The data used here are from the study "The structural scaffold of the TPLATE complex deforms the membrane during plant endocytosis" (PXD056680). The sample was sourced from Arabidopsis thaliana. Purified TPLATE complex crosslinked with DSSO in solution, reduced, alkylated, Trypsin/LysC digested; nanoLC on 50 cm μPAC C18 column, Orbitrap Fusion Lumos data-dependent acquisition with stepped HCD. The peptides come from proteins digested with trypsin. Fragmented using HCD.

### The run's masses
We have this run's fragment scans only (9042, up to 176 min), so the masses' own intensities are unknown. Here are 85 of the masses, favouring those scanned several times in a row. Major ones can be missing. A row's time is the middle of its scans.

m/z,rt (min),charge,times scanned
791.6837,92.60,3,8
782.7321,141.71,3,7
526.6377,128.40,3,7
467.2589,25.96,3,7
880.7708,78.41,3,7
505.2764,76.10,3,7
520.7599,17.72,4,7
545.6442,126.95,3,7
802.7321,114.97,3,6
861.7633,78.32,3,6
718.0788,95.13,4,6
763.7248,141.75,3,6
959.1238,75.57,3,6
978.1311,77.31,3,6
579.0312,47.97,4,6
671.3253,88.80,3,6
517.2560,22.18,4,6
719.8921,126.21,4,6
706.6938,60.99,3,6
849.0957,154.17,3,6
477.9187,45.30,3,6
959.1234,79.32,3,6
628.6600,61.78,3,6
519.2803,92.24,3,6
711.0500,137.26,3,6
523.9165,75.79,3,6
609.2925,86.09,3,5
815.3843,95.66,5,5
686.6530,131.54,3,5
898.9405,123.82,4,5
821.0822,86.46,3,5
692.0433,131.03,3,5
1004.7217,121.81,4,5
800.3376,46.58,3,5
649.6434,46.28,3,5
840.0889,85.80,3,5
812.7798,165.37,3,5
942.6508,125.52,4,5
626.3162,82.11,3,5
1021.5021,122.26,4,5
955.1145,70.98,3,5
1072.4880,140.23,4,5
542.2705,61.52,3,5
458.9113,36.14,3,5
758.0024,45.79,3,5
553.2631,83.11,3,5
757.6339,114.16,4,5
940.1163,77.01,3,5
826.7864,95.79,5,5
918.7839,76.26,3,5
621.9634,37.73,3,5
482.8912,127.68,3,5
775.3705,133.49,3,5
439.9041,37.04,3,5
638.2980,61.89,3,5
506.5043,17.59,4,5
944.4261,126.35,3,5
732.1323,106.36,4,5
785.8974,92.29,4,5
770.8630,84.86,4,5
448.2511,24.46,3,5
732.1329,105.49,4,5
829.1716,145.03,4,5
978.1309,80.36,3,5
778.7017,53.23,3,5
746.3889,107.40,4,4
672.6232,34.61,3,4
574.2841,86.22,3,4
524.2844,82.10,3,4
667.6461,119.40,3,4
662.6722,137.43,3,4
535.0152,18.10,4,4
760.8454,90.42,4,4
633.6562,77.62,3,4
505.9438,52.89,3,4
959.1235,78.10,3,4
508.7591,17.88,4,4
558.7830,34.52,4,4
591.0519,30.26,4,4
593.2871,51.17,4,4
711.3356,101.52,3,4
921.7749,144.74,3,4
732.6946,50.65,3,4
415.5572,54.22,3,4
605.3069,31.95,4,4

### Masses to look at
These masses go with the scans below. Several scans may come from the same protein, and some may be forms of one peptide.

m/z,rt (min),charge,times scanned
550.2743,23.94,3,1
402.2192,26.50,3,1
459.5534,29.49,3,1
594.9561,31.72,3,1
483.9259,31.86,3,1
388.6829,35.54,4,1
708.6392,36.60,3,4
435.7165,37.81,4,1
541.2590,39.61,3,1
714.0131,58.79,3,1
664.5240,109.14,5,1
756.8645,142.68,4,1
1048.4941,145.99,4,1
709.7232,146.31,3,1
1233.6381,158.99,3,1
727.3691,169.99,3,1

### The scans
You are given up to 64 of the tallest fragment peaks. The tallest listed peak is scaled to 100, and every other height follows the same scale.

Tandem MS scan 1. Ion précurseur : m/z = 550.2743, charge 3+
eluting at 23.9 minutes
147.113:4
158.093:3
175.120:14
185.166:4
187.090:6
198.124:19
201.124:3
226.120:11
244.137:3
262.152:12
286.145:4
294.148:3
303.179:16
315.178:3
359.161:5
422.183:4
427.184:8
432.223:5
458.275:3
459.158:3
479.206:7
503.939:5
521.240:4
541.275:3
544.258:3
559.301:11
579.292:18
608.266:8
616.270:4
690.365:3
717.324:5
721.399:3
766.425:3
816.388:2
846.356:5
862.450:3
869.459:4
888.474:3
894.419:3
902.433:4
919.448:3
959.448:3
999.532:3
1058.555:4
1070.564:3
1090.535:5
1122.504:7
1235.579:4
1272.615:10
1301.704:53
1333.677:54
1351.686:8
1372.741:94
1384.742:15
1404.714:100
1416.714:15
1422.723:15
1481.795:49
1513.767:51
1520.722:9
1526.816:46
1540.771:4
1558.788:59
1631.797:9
Matched peaks: 175.120 is y1+; 1520.722 is y12+; 1122.504 is y8+; 359.161 is y5++; 846.356 is y6+; 422.183 is y3+; 616.270 is y4+; 1235.579 is y9+; 959.448 is y7+; 158.093 is y1-NH3+
Ranked matches:
1) KGEVLYLETH[Carbamidomethyl]SC[Carbamidomethyl]R, 40%
From: hypothetical protein (AT9943_LOCUS18664, A0A7G2F6T4), if the peptide is right

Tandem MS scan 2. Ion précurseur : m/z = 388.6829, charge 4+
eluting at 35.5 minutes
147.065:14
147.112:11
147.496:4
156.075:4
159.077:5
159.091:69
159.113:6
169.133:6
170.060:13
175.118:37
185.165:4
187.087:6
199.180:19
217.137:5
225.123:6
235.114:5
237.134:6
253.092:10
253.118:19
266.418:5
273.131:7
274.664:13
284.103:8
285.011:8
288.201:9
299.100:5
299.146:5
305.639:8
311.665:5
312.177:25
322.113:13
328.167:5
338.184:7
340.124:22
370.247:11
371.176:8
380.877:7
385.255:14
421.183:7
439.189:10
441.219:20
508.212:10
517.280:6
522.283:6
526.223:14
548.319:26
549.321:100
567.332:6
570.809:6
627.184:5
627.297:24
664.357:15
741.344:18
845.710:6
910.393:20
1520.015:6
Matched peaks: 159.091 is imm(W); 175.118 is y1+; 312.177 is y2+; 627.297 is y4+; 340.124 is b3+; 441.219 is y3+; 910.393 is y6-NH3+; 741.344 is y5+; 526.223 is b5+; 322.113 is b3-H2O+; 253.092 is internal DH; 508.212 is b5-H2O+; 439.189 is b4+; 305.639 is y4-NH3++; 371.176 is y5++; 421.183 is b4-H2O+; 237.134 is internal HV
Ranked matches:
1) SDHVSVWNWEHR, 99%
From: Transducin/WD40 repeat-like superfamily protein (TWD40-2, F4KIH8)

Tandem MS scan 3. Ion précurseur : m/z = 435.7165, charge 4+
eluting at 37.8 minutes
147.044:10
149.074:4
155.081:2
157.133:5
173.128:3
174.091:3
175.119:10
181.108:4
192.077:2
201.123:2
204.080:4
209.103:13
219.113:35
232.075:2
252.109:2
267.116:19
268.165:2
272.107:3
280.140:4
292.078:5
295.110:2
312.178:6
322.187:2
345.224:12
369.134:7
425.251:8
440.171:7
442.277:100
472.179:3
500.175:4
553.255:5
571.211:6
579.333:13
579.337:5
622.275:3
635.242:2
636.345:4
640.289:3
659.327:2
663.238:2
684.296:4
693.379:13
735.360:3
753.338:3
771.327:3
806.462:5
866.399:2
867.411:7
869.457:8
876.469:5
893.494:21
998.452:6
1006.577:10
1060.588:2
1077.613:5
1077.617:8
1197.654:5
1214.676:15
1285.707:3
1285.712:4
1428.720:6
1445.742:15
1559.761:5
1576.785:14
Matched peaks: 442.277 is y4+; 893.494 is y8+; 267.116 is a2+; 1214.676 is y11+; 1445.742 is y13+; 1576.785 is y14+; 209.103 is internal AH; 693.379 is y6+; 345.224 is y3+; 1006.577 is y9+; 175.119 is y1+; 425.251 is y4-NH3+; 1077.617 is y10+; 369.134 is internal C[Carbamidomethyl]AH; 440.171 is internal C[Carbamidomethyl]AHA; 1428.720 is y13-NH3+; 579.337 is y5+; 876.469 is y8-NH3+; 806.462 is y7+; 292.078 is internal MC[Carbamidomethyl]; 1197.654 is y11-NH3+; 1559.761 is y14-NH3+; 181.108 is internal AH-CO; 204.080 is internal C[Carbamidomethyl]A-CO; 280.140 is internal AHA; 1285.712 is y12+; 500.175 is internal MC[Carbamidomethyl]AH; 173.128 is internal IS-CO; 635.242 is a5+; 322.187 is internal HAI; 663.238 is b5+; 155.081 is internal PG; 232.075 is internal C[Carbamidomethyl]A; 201.123 is internal IS; 268.165 is internal PGI; 252.109 is internal NH; 295.110 is b2+; 1060.588 is y10-NH3+
Ranked matches:
1) YMC[Carbamidomethyl]AHAISLNHPGIR, 99%
From: Transducin/WD40 repeat-like superfamily protein (TWD40-2, F4KIH8)

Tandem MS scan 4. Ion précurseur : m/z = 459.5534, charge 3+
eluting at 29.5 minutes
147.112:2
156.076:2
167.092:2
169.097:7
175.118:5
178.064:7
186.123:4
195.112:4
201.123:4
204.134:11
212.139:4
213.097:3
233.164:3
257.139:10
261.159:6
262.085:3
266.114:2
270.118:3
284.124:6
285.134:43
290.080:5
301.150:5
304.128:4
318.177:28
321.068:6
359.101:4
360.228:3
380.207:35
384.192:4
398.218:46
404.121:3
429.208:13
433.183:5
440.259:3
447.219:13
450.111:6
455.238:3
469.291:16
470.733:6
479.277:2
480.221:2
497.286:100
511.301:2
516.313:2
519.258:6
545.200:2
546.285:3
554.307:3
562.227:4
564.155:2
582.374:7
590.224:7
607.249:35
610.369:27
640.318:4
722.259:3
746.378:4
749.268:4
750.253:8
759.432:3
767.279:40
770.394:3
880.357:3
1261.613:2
Matched peaks: 497.286 is b4+; 398.218 is b3+; 285.134 is b2+; 767.279 is y5+; 607.249 is y4+; 380.207 is b3-H2O+; 318.177 is y2+; 610.369 is b5+; 469.291 is a4+; 429.208 is y3-H2O+; 447.219 is y3+; 204.134 is y1+; 257.139 is a2+; 750.253 is y5-NH3+; 582.374 is a5+; 590.224 is y4-NH3+; 261.159 is internal FL; 450.111 is internal C[Carbamidomethyl]C[Carbamidomethyl]E; 321.068 is internal C[Carbamidomethyl]C[Carbamidomethyl]; 290.080 is internal C[Carbamidomethyl]E; 301.150 is y2-NH3+; 186.123 is y1-H2O+; 749.268 is y5-H2O+; 304.128 is y4++; 262.085 is internal C[Carbamidomethyl]E-CO; 404.121 is internal C[Carbamidomethyl]EN; 360.228 is internal FLV; 770.394 is b6+; 233.164 is internal FL-CO; 880.357 is y6+; 479.277 is b4-H2O+; 564.155 is internal C[Carbamidomethyl]C[Carbamidomethyl]EN
Ranked matches:
1) HFLVIC[Carbamidomethyl]C[Carbamidomethyl]ENK[Carbamidomethyl], 60%
From: Transducin/WD40 repeat-like superfamily protein (TWD40-2, F4KIH8), if the peptide is right

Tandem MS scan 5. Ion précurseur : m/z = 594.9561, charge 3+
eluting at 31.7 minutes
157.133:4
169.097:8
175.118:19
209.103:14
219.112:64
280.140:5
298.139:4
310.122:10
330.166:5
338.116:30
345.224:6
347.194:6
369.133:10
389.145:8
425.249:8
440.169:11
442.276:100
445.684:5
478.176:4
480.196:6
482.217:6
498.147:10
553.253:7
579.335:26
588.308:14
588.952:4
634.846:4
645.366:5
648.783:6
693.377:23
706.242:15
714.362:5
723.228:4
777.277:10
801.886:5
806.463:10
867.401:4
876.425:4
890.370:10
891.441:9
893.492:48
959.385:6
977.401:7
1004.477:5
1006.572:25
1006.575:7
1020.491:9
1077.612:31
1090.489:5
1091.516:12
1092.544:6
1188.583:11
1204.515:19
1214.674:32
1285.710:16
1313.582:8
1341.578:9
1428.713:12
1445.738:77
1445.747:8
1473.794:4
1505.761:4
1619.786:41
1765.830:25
Relative to scan 3, the neutral mass is about 43.01 Da heavier. The peaks in common include scan 3's y6+, y7+, y8+, y9+, y10+, y11+, y12+ and y13+. Shifted by that mass: that scan's b2+ to 338.116, b5+ to 706.242.
Matched peaks: 442.276 is y4+; 893.492 is y8+; 1214.674 is y11+; 1077.612 is y10+; 338.116 is b2+; 579.335 is y5+; 693.377 is y6+; 175.118 is y1+; 1204.515 is b10+; 1285.710 is y12+; 706.242 is b5+; 209.103 is internal AH; 1428.713 is y13-NH3+; 440.169 is internal C[Carbamidomethyl]AHA; 777.277 is b6+; 369.133 is internal C[Carbamidomethyl]AH; 310.122 is a2+; 890.370 is b7+; 498.147 is b3+; 806.463 is y7+; 1341.578 is b11+; 389.145 is b6++; 1445.747 is y13+; 1313.582 is a11+; 425.249 is y4-NH3+; 977.401 is b8+; 1006.575 is y9+; 480.196 is b8-H2O++; 959.385 is b8-H2O+; 345.224 is y3+; 347.194 is y6++; 1090.489 is b9+; 714.362 is y13-H2O++; 280.140 is internal AHA; 445.684 is b7++; 588.952 is prec-H2O+++; 634.846 is y12-NH3++
Ranked matches:
1) [Carbamyl]-YMC[Carbamidomethyl]AHAISLNHPGIR, 75%
From: Transducin/WD40 repeat-like superfamily protein (TWD40-2, F4KIH8), if the peptide is right

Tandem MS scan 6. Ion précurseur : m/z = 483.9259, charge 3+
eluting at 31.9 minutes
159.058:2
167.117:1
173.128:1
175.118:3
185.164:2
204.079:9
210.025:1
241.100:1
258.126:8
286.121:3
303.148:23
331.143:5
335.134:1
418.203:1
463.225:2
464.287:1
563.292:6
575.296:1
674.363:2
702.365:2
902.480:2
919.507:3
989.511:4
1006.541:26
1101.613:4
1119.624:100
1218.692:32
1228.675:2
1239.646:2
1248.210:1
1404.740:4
Matched peaks: 175.118 is y1+; 674.363 is b6+; 418.203 is y4+; 575.296 is b5+
Ranked matches:
1) RMSVTVVGTVEGGR selected as M+2, 60%
From: Transducin/WD40 repeat-like superfamily protein (AN1_LOCUS15418, A0A654FHP1), if the peptide is right

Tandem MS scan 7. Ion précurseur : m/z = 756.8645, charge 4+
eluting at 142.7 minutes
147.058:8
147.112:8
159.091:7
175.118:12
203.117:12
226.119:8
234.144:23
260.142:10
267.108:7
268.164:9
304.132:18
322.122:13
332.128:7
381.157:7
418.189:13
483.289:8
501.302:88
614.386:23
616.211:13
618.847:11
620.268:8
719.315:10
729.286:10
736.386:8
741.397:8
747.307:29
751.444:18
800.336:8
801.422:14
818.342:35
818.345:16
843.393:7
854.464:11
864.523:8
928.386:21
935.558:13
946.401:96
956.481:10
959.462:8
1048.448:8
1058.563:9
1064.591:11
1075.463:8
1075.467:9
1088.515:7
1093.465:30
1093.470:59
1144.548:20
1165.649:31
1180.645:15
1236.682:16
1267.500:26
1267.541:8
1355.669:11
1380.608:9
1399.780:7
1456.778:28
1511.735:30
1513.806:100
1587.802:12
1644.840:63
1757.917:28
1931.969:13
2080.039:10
Matched peaks: none
Ranked matches: unknown

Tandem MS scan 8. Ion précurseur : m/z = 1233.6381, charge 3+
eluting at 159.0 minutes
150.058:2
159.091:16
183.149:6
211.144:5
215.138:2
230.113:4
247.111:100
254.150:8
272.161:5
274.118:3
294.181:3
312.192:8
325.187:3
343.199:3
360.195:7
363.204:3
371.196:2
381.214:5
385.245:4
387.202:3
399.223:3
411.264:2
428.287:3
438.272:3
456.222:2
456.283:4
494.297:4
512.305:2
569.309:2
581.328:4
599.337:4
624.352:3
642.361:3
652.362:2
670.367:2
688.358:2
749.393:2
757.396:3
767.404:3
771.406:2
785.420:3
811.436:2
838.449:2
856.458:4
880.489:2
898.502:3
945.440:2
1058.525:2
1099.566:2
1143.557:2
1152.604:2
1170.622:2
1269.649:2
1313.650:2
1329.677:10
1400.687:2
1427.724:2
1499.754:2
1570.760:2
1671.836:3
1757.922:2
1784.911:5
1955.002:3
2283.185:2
Matched peaks: 247.111 is y2+; 159.091 is imm(W); 1329.677 is b12+; 312.192 is internal PIT; 254.150 is b3-H2O+; 360.195 is y3+; 183.149 is internal PI-CO; 272.161 is b3+; 211.144 is internal PI; 1784.911 is b16+; 456.283 is b5+; 230.113 is internal TQ; 385.245 is b4+; 856.458 is b8+; 599.337 is internal PITSIS; 399.223 is internal PITS; 438.272 is b5-H2O+; 343.199 is internal ITQ; 274.118 is internal SW; 624.352 is b6-H2O+; 294.181 is internal PIT-H2O; 1955.002 is b18+; 1671.836 is b15+; 642.361 is b6+; 757.396 is b7+; 428.287 is a5+; 325.187 is internal ITQ-H2O; 387.202 is internal TER; 2283.185 is b21+; 1269.649 is b24-NH3++; 1170.622 is b22++; 150.058 is y1+; 215.138 is internal TL; 838.449 is b8-H2O+
Ranked matches:
1) GTLLAWDVSTERPNMIGITQVGSQPITSISWLPM, 90%
From: Transducin/WD40 repeat-like superfamily protein (AN1_LOCUS15418, A0A654FHP1)

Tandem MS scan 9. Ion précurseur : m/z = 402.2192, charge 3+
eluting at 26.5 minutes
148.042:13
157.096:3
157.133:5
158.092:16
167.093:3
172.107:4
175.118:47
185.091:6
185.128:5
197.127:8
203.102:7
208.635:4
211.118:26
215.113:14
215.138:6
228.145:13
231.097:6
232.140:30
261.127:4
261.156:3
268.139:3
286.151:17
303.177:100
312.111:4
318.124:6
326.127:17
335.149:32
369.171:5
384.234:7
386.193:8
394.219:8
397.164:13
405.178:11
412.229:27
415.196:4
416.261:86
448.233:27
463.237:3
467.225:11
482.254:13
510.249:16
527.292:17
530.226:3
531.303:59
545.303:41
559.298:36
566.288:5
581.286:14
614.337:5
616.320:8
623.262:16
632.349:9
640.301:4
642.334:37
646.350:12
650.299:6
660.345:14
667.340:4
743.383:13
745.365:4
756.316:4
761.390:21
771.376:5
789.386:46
Matched peaks: 303.177 is y3+; 416.261 is y4+; 531.303 is a5+; 175.118 is y1+; 789.386 is b7+; 545.303 is y5+; 642.334 is b6-H2O+; 559.298 is b5+; 232.140 is y2+; 412.229 is b4+; 211.118 is b2-NH3+; 761.390 is a7+; 286.151 is y3-NH3+; 527.292 is y5-H2O+; 158.092 is y1-NH3+; 660.345 is b6+; 215.113 is y2-NH3+; 228.145 is b2+; 646.350 is y6+; 632.349 is a6+; 394.219 is b4-H2O+; 386.193 is b7-H2O++; 203.102 is internal TE-CO; 384.234 is a4+; 185.091 is internal PS; 231.097 is internal TE; 185.128 is internal IA; 771.376 is b7-H2O+; 157.133 is internal IA-CO; 208.635 is y4++; 157.096 is internal PS-CO
Ranked matches:
1) ARPSFTEIAGR, 99%
From: RAF-like serine/threonine-protein kinase 20 (RAF20, Q9SAJ2)

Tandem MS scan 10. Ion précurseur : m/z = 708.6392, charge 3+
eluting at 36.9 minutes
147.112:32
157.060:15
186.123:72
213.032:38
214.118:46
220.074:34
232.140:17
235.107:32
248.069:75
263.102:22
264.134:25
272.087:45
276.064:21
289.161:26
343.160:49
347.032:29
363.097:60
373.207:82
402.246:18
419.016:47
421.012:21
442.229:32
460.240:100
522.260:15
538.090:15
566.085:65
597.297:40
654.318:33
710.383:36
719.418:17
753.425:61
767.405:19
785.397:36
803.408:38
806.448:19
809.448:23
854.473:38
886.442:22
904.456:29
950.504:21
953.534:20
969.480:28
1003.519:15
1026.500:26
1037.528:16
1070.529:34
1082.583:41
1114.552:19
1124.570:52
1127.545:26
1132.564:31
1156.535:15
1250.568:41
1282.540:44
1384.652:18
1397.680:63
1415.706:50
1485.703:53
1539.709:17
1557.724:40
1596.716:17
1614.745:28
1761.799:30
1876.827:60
Matched peaks: 460.240 is y4+; 373.207 is y3+; 248.069 is b2+; 363.097 is b3+; 1876.827 is y15+; 1485.703 is y12+; 597.297 is y5+; 710.383 is y6+; 220.074 is a2+; 1070.529 is y9+; 442.229 is y4-H2O+; 147.112 is y1+; 1761.799 is y14+; 1614.745 is y13+; 969.480 is y8+; 809.448 is y7+; 1384.652 is y11+; 1596.716 is y13-H2O+
Ranked matches:
1) SC[Carbamidomethyl]DFETE[Carbamidomethyl]QTC[Carbamidomethyl]VLHSPEK, 65%
From: Transducin/WD40 repeat-like superfamily protein (AN1_LOCUS15418, A0A654FHP1), if the peptide is right

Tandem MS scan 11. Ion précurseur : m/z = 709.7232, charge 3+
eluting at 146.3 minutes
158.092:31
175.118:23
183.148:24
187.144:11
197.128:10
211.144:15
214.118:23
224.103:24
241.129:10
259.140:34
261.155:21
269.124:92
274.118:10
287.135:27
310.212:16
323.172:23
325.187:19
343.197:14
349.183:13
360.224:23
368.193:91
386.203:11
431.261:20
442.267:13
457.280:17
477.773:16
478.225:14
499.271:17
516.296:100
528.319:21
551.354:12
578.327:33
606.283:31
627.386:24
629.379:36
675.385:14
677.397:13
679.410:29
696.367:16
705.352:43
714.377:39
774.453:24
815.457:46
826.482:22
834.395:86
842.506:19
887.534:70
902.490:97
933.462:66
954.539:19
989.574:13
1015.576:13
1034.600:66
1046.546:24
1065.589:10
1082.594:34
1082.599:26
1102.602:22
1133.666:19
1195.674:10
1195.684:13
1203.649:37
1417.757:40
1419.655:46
Matched peaks: 516.296 is y4+; 902.490 is y7+; 815.457 is y6+; 714.377 is b7+; 1203.649 is y10+; 629.379 is y5+; 158.092 is y1-NH3+; 175.118 is y1+; 1102.602 is y9+; 325.187 is b3-H2O+; 499.271 is y4-NH3+; 696.367 is b7-H2O+; 343.197 is b3+; 442.267 is b4+; 1015.576 is y8+; 187.144 is a2+; 386.203 is internal TQVG; 197.128 is b2-H2O+
Ranked matches:
1) ITQVGSQPITSISWLPMLR, 99%
From: Transducin/WD40 repeat-like superfamily protein (AN1_LOCUS15418, A0A654FHP1)

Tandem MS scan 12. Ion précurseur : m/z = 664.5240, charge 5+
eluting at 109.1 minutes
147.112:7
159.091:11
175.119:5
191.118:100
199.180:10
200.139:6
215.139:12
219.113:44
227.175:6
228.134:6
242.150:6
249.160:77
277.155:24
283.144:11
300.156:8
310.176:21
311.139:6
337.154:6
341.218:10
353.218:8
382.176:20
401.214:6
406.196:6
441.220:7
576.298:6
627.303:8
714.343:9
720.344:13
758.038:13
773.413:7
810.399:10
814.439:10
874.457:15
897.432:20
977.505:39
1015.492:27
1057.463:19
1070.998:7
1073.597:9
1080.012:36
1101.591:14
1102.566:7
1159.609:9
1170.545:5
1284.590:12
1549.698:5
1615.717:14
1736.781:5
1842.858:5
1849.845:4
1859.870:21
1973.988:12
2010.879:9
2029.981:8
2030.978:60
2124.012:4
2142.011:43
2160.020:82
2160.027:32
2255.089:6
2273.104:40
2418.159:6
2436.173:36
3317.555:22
Matched peaks: none
Ranked matches: not identified

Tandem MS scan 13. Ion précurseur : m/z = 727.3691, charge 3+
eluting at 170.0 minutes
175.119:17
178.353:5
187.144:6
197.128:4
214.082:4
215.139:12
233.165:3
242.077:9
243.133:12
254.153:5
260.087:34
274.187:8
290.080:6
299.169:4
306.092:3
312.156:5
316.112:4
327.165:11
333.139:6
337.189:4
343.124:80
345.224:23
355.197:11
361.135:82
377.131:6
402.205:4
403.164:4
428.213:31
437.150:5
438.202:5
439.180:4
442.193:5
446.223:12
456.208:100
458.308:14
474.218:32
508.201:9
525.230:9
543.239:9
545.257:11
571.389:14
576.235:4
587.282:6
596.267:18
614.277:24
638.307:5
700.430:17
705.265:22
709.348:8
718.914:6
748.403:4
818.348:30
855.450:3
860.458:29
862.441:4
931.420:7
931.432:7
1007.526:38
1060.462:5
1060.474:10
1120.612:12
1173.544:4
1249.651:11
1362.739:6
Matched peaks: 1007.526 is y8+; 818.348 is b7+; 860.458 is y7+; 345.224 is y3+; 705.265 is b6+; 175.119 is y1+; 700.430 is y6+; 571.389 is y5+; 458.308 is y4+; 1120.612 is y9+; 1249.651 is y10+; 1060.474 is b9+; 274.187 is y2+; 931.432 is b8+; 377.131 is b3+; 1362.739 is y11+; 1173.544 is b10+; 403.164 is internal C[Carbamidomethyl]EL; 306.092 is b2+
Ranked matches:
1) [Carbamyl]-MMAAQEILELFC[Carbamidomethyl]ELIAVR, 80%
From: Regulator of Vps4 activity in the MVB pathway protein (AN1_LOCUS3453, A0A654EF48), if the peptide is right

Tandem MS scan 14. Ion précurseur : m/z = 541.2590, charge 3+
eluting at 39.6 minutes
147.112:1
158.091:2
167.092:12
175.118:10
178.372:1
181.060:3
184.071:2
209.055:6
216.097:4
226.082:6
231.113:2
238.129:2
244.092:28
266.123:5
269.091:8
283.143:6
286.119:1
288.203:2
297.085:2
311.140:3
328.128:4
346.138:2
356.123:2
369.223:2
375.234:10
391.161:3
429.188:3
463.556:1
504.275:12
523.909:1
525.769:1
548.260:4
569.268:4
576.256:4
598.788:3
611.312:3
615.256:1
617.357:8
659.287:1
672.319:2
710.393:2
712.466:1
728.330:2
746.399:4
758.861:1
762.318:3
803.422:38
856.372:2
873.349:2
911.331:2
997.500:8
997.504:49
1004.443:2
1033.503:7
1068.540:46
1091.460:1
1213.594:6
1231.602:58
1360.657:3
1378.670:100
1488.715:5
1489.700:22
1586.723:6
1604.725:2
Matched peaks: 1378.670 is y11+; 1231.602 is y10+; 997.504 is y8+; 1068.540 is y9+; 803.422 is y7+; 244.092 is b2+; 1489.700 is y12-NH3+; 504.275 is y4+; 375.234 is y3+; 175.118 is y1+; 617.357 is y5+; 226.082 is b2-H2O+; 283.143 is internal FY-CO; 1213.594 is y10-H2O+; 266.123 is internal AH[Carbamidomethyl]; 1488.715 is y12-H2O+; 216.097 is a2+; 746.399 is y6+; 576.256 is internal FYAH[Carbamidomethyl]; 1360.657 is y11-H2O+; 311.140 is internal FY; 429.188 is internal YAH[Carbamidomethyl]; 391.161 is b3+; 288.203 is y2+; 238.129 is internal AH[Carbamidomethyl]-CO; 158.091 is y1-NH3+; 615.256 is b10-H2O++; 525.769 is y9-H2O++
Ranked matches:
1) DQFYAH[Carbamidomethyl]GEIESIR, 75%
From: Zinc finger CCCH domain-containing protein 4 (At1g07360, Q9LNV5) (or a close relative), if the peptide is right

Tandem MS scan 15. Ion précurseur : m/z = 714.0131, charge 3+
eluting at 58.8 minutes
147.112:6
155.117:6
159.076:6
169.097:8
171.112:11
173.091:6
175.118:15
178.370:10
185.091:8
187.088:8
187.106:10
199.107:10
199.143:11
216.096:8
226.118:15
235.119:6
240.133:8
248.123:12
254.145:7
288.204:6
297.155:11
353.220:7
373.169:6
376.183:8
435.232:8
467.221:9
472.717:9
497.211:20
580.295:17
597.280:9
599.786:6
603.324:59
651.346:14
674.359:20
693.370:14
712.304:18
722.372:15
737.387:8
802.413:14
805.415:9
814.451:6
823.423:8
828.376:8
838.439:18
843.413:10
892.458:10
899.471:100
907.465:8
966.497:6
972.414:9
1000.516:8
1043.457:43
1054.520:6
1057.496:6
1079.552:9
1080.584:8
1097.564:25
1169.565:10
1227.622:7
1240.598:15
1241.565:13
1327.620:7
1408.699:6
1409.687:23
Matched peaks: 899.471 is y8+; 603.324 is y5+; 1043.457 is b9+; 1097.564 is y10+; 674.359 is y6+; 497.211 is internal PHFD; 712.304 is b6+; 175.118 is y1+; 226.118 is internal QP; 802.413 is y7+; 1241.565 is b11+; 297.155 is internal PQA; 171.112 is internal PT-CO; 199.107 is internal PT; 972.414 is b8+; 597.280 is b5+; 1079.552 is y10-H2O+; 169.097 is internal AP; 435.232 is y3+; 1000.516 is y9+; 216.096 is b2+; 240.133 is internal APA; 235.119 is internal PH
Ranked matches:
1) SQPHFDPYAPTPQAPAPYR, 99%
From: Ricin B-like lectin EULS3 (EULS3, Q945P1)

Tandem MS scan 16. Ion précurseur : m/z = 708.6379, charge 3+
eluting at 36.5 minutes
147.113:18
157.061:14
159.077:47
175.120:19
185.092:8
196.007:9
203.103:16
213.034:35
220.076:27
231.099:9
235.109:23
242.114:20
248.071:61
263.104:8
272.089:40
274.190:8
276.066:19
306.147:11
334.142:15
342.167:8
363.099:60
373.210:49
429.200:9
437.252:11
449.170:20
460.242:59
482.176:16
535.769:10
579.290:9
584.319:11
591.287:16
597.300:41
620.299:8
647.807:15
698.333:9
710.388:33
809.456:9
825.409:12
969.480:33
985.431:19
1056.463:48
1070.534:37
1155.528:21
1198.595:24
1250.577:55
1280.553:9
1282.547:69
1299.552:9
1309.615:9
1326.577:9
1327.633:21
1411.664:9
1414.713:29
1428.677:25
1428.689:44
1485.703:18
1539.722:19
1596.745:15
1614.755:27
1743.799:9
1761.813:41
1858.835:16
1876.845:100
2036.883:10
Matched peaks: 1876.845 is y15+; 248.071 is b2+; 363.099 is b3+; 460.242 is y4+; 373.210 is y3+; 597.300 is y5+; 1761.813 is y14+; 1070.534 is y9+; 969.480 is y8+; 710.388 is y6+; 220.076 is a2+; 1614.755 is y13+; 1428.677 is y12+; 1198.595 is y10+; 235.109 is internal DF-CO; 1327.633 is y11+; 449.170 is internal DFE[Carbamidomethyl]; 276.066 is internal C[Carbamidomethyl]D; 147.113 is y1+; 591.287 is y10-NH3++; 203.103 is internal TE-CO; 1858.835 is y15-H2O+; 1596.745 is y13-H2O+; 334.142 is internal FE[Carbamidomethyl]; 437.252 is internal VLHS; 306.147 is internal FE[Carbamidomethyl]-CO; 2036.883 is y16+; 535.769 is y9++; 809.456 is y7+; 579.290 is y5-H2O+; 1411.664 is y12-NH3+; 1743.799 is y14-H2O+; 1309.615 is y11-H2O+; 231.099 is internal TE; 263.104 is internal DF; 185.092 is internal SP
Ranked matches:
1) SC[Carbamidomethyl]DFE[Carbamidomethyl]TEQTC[Carbamidomethyl]VLHSPEK, 65%
2) SC[Carbamidomethyl]DFETE[Carbamidomethyl]QTC[Carbamidomethyl]VLHSPEK, 5%
The peaks do not settle the modification site.
From: Transducin/WD40 repeat-like superfamily protein (AN1_LOCUS15418, A0A654FHP1), if the peptide is right

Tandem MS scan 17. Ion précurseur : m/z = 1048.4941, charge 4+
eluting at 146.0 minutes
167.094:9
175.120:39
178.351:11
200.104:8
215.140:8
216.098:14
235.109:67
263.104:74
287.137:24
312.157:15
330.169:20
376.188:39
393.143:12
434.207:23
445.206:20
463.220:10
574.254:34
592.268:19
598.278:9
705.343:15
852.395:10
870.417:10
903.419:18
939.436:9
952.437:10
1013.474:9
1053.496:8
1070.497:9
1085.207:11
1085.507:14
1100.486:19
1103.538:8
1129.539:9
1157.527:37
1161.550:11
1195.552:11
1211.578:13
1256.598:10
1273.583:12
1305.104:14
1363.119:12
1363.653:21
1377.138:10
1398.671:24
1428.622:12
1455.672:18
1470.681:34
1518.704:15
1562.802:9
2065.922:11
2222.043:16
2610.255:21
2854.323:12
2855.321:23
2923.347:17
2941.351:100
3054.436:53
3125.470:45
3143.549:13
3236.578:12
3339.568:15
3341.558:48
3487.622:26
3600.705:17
Matched peaks: 263.104 is b2+; 235.109 is a2+; 175.120 is y1+; 376.188 is b3+; 1157.527 is y9+; 1470.681 is y26++; 574.254 is b5-H2O+; 1398.671 is y12+; 287.137 is internal SQA; 434.207 is internal FSQA; 330.169 is internal LSE; 445.206 is b4-H2O+; 592.268 is b5+; 1455.672 is y13+; 2923.347 is y26-NH3+; 312.157 is internal LSE-H2O; 3339.568 is y30+; 705.343 is b6+; 1518.704 is y27-NH3++; 1305.104 is y23++; 216.098 is internal SQ; 1256.598 is y10+; 463.220 is b4+; 870.417 is y23+++; 1070.497 is y8+; 939.436 is b8+; 598.278 is y4+; 1103.538 is b20-H2O++; 200.104 is internal QA
Ranked matches:
1) DFLSEIFSQAISEDTSTVRPYPHDGAAVSMNVQNH[Carbamidomethyl]DR, 30%
2) DFLSEIFSQAISEDTSTVRPYPHDGAAVSMNVQNHD[Carbamidomethyl]R, 5%
The peaks do not settle the modification site.
From: RAF-like serine/threonine-protein kinase 20 (RAF20, Q9SAJ2), if the peptide is right

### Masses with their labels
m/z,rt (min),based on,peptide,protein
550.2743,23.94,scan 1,KGEVLYLETH[Carbamidomethyl]SC[Carbamidomethyl]R (only a guess),"hypothetical protein (A0A7G2F6T4), if the peptide is right"
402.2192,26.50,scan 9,ARPSFTEIAGR,RAF20
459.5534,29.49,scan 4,HFLVIC[Carbamidomethyl]C[Carbamidomethyl]ENK[Carbamidomethyl] (uncertain),"TWD40-2, if the peptide is right"
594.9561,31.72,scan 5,[Carbamyl]-YMC[Carbamidomethyl]AHAISLNHPGIR (uncertain),"TWD40-2, if the peptide is right"
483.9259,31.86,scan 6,RMSVTVVGTVEGGR selected as M+2 (uncertain),"Transducin/WD40 repeat-like superfamily protein (A0A654FHP1), if the peptide is right"
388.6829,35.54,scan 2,SDHVSVWNWEHR,TWD40-2
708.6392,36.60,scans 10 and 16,SC[Carbamidomethyl]DFETE[Carbamidomethyl]QTC[Carbamidomethyl]VLHSPEK (uncertain),"Transducin/WD40 repeat-like superfamily protein (A0A654FHP1), if the peptide is right"
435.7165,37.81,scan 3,YMC[Carbamidomethyl]AHAISLNHPGIR,TWD40-2
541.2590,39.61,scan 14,DQFYAH[Carbamidomethyl]GEIESIR (uncertain),"At1g07360 (or a close relative), if the peptide is right"
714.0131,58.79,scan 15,SQPHFDPYAPTPQAPAPYR,EULS3
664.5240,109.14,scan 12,unlabelled,-
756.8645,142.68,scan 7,unlabelled,-
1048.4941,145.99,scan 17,DFLSEIFSQAISEDTSTVRPYPHDGAAVSMNVQNH[Carbamidomethyl]DR (only a guess),"RAF20, if the peptide is right"
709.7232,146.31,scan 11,ITQVGSQPITSISWLPMLR,Transducin/WD40 repeat-like superfamily protein (A0A654FHP1)
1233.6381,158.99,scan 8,GTLLAWDVSTERPNMIGITQVGSQPITSISWLPM,Transducin/WD40 repeat-like superfamily protein (A0A654FHP1)
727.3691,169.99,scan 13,[Carbamyl]-MMAAQEILELFC[Carbamidomethyl]ELIAVR (uncertain),"Regulator of Vps4 activity in the MVB pathway protein (A0A654EF48), if the peptide is right"

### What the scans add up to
- Scans 2 and 3: 2 peptides of Transducin/WD40 repeat-like superfamily protein (TWD40-2, F4KIH8). These scans cover residues 32-43 and 886-900 of its 1377 residues. Scans 4 and 5 may belong here too.
- Scans 8 and 11: 2 peptides of Transducin/WD40 repeat-like superfamily protein (AN1_LOCUS15418, A0A654FHP1). These scans cover residues 224-259 of its 1584 residues. Scans 6, 10 and 16 may belong here too.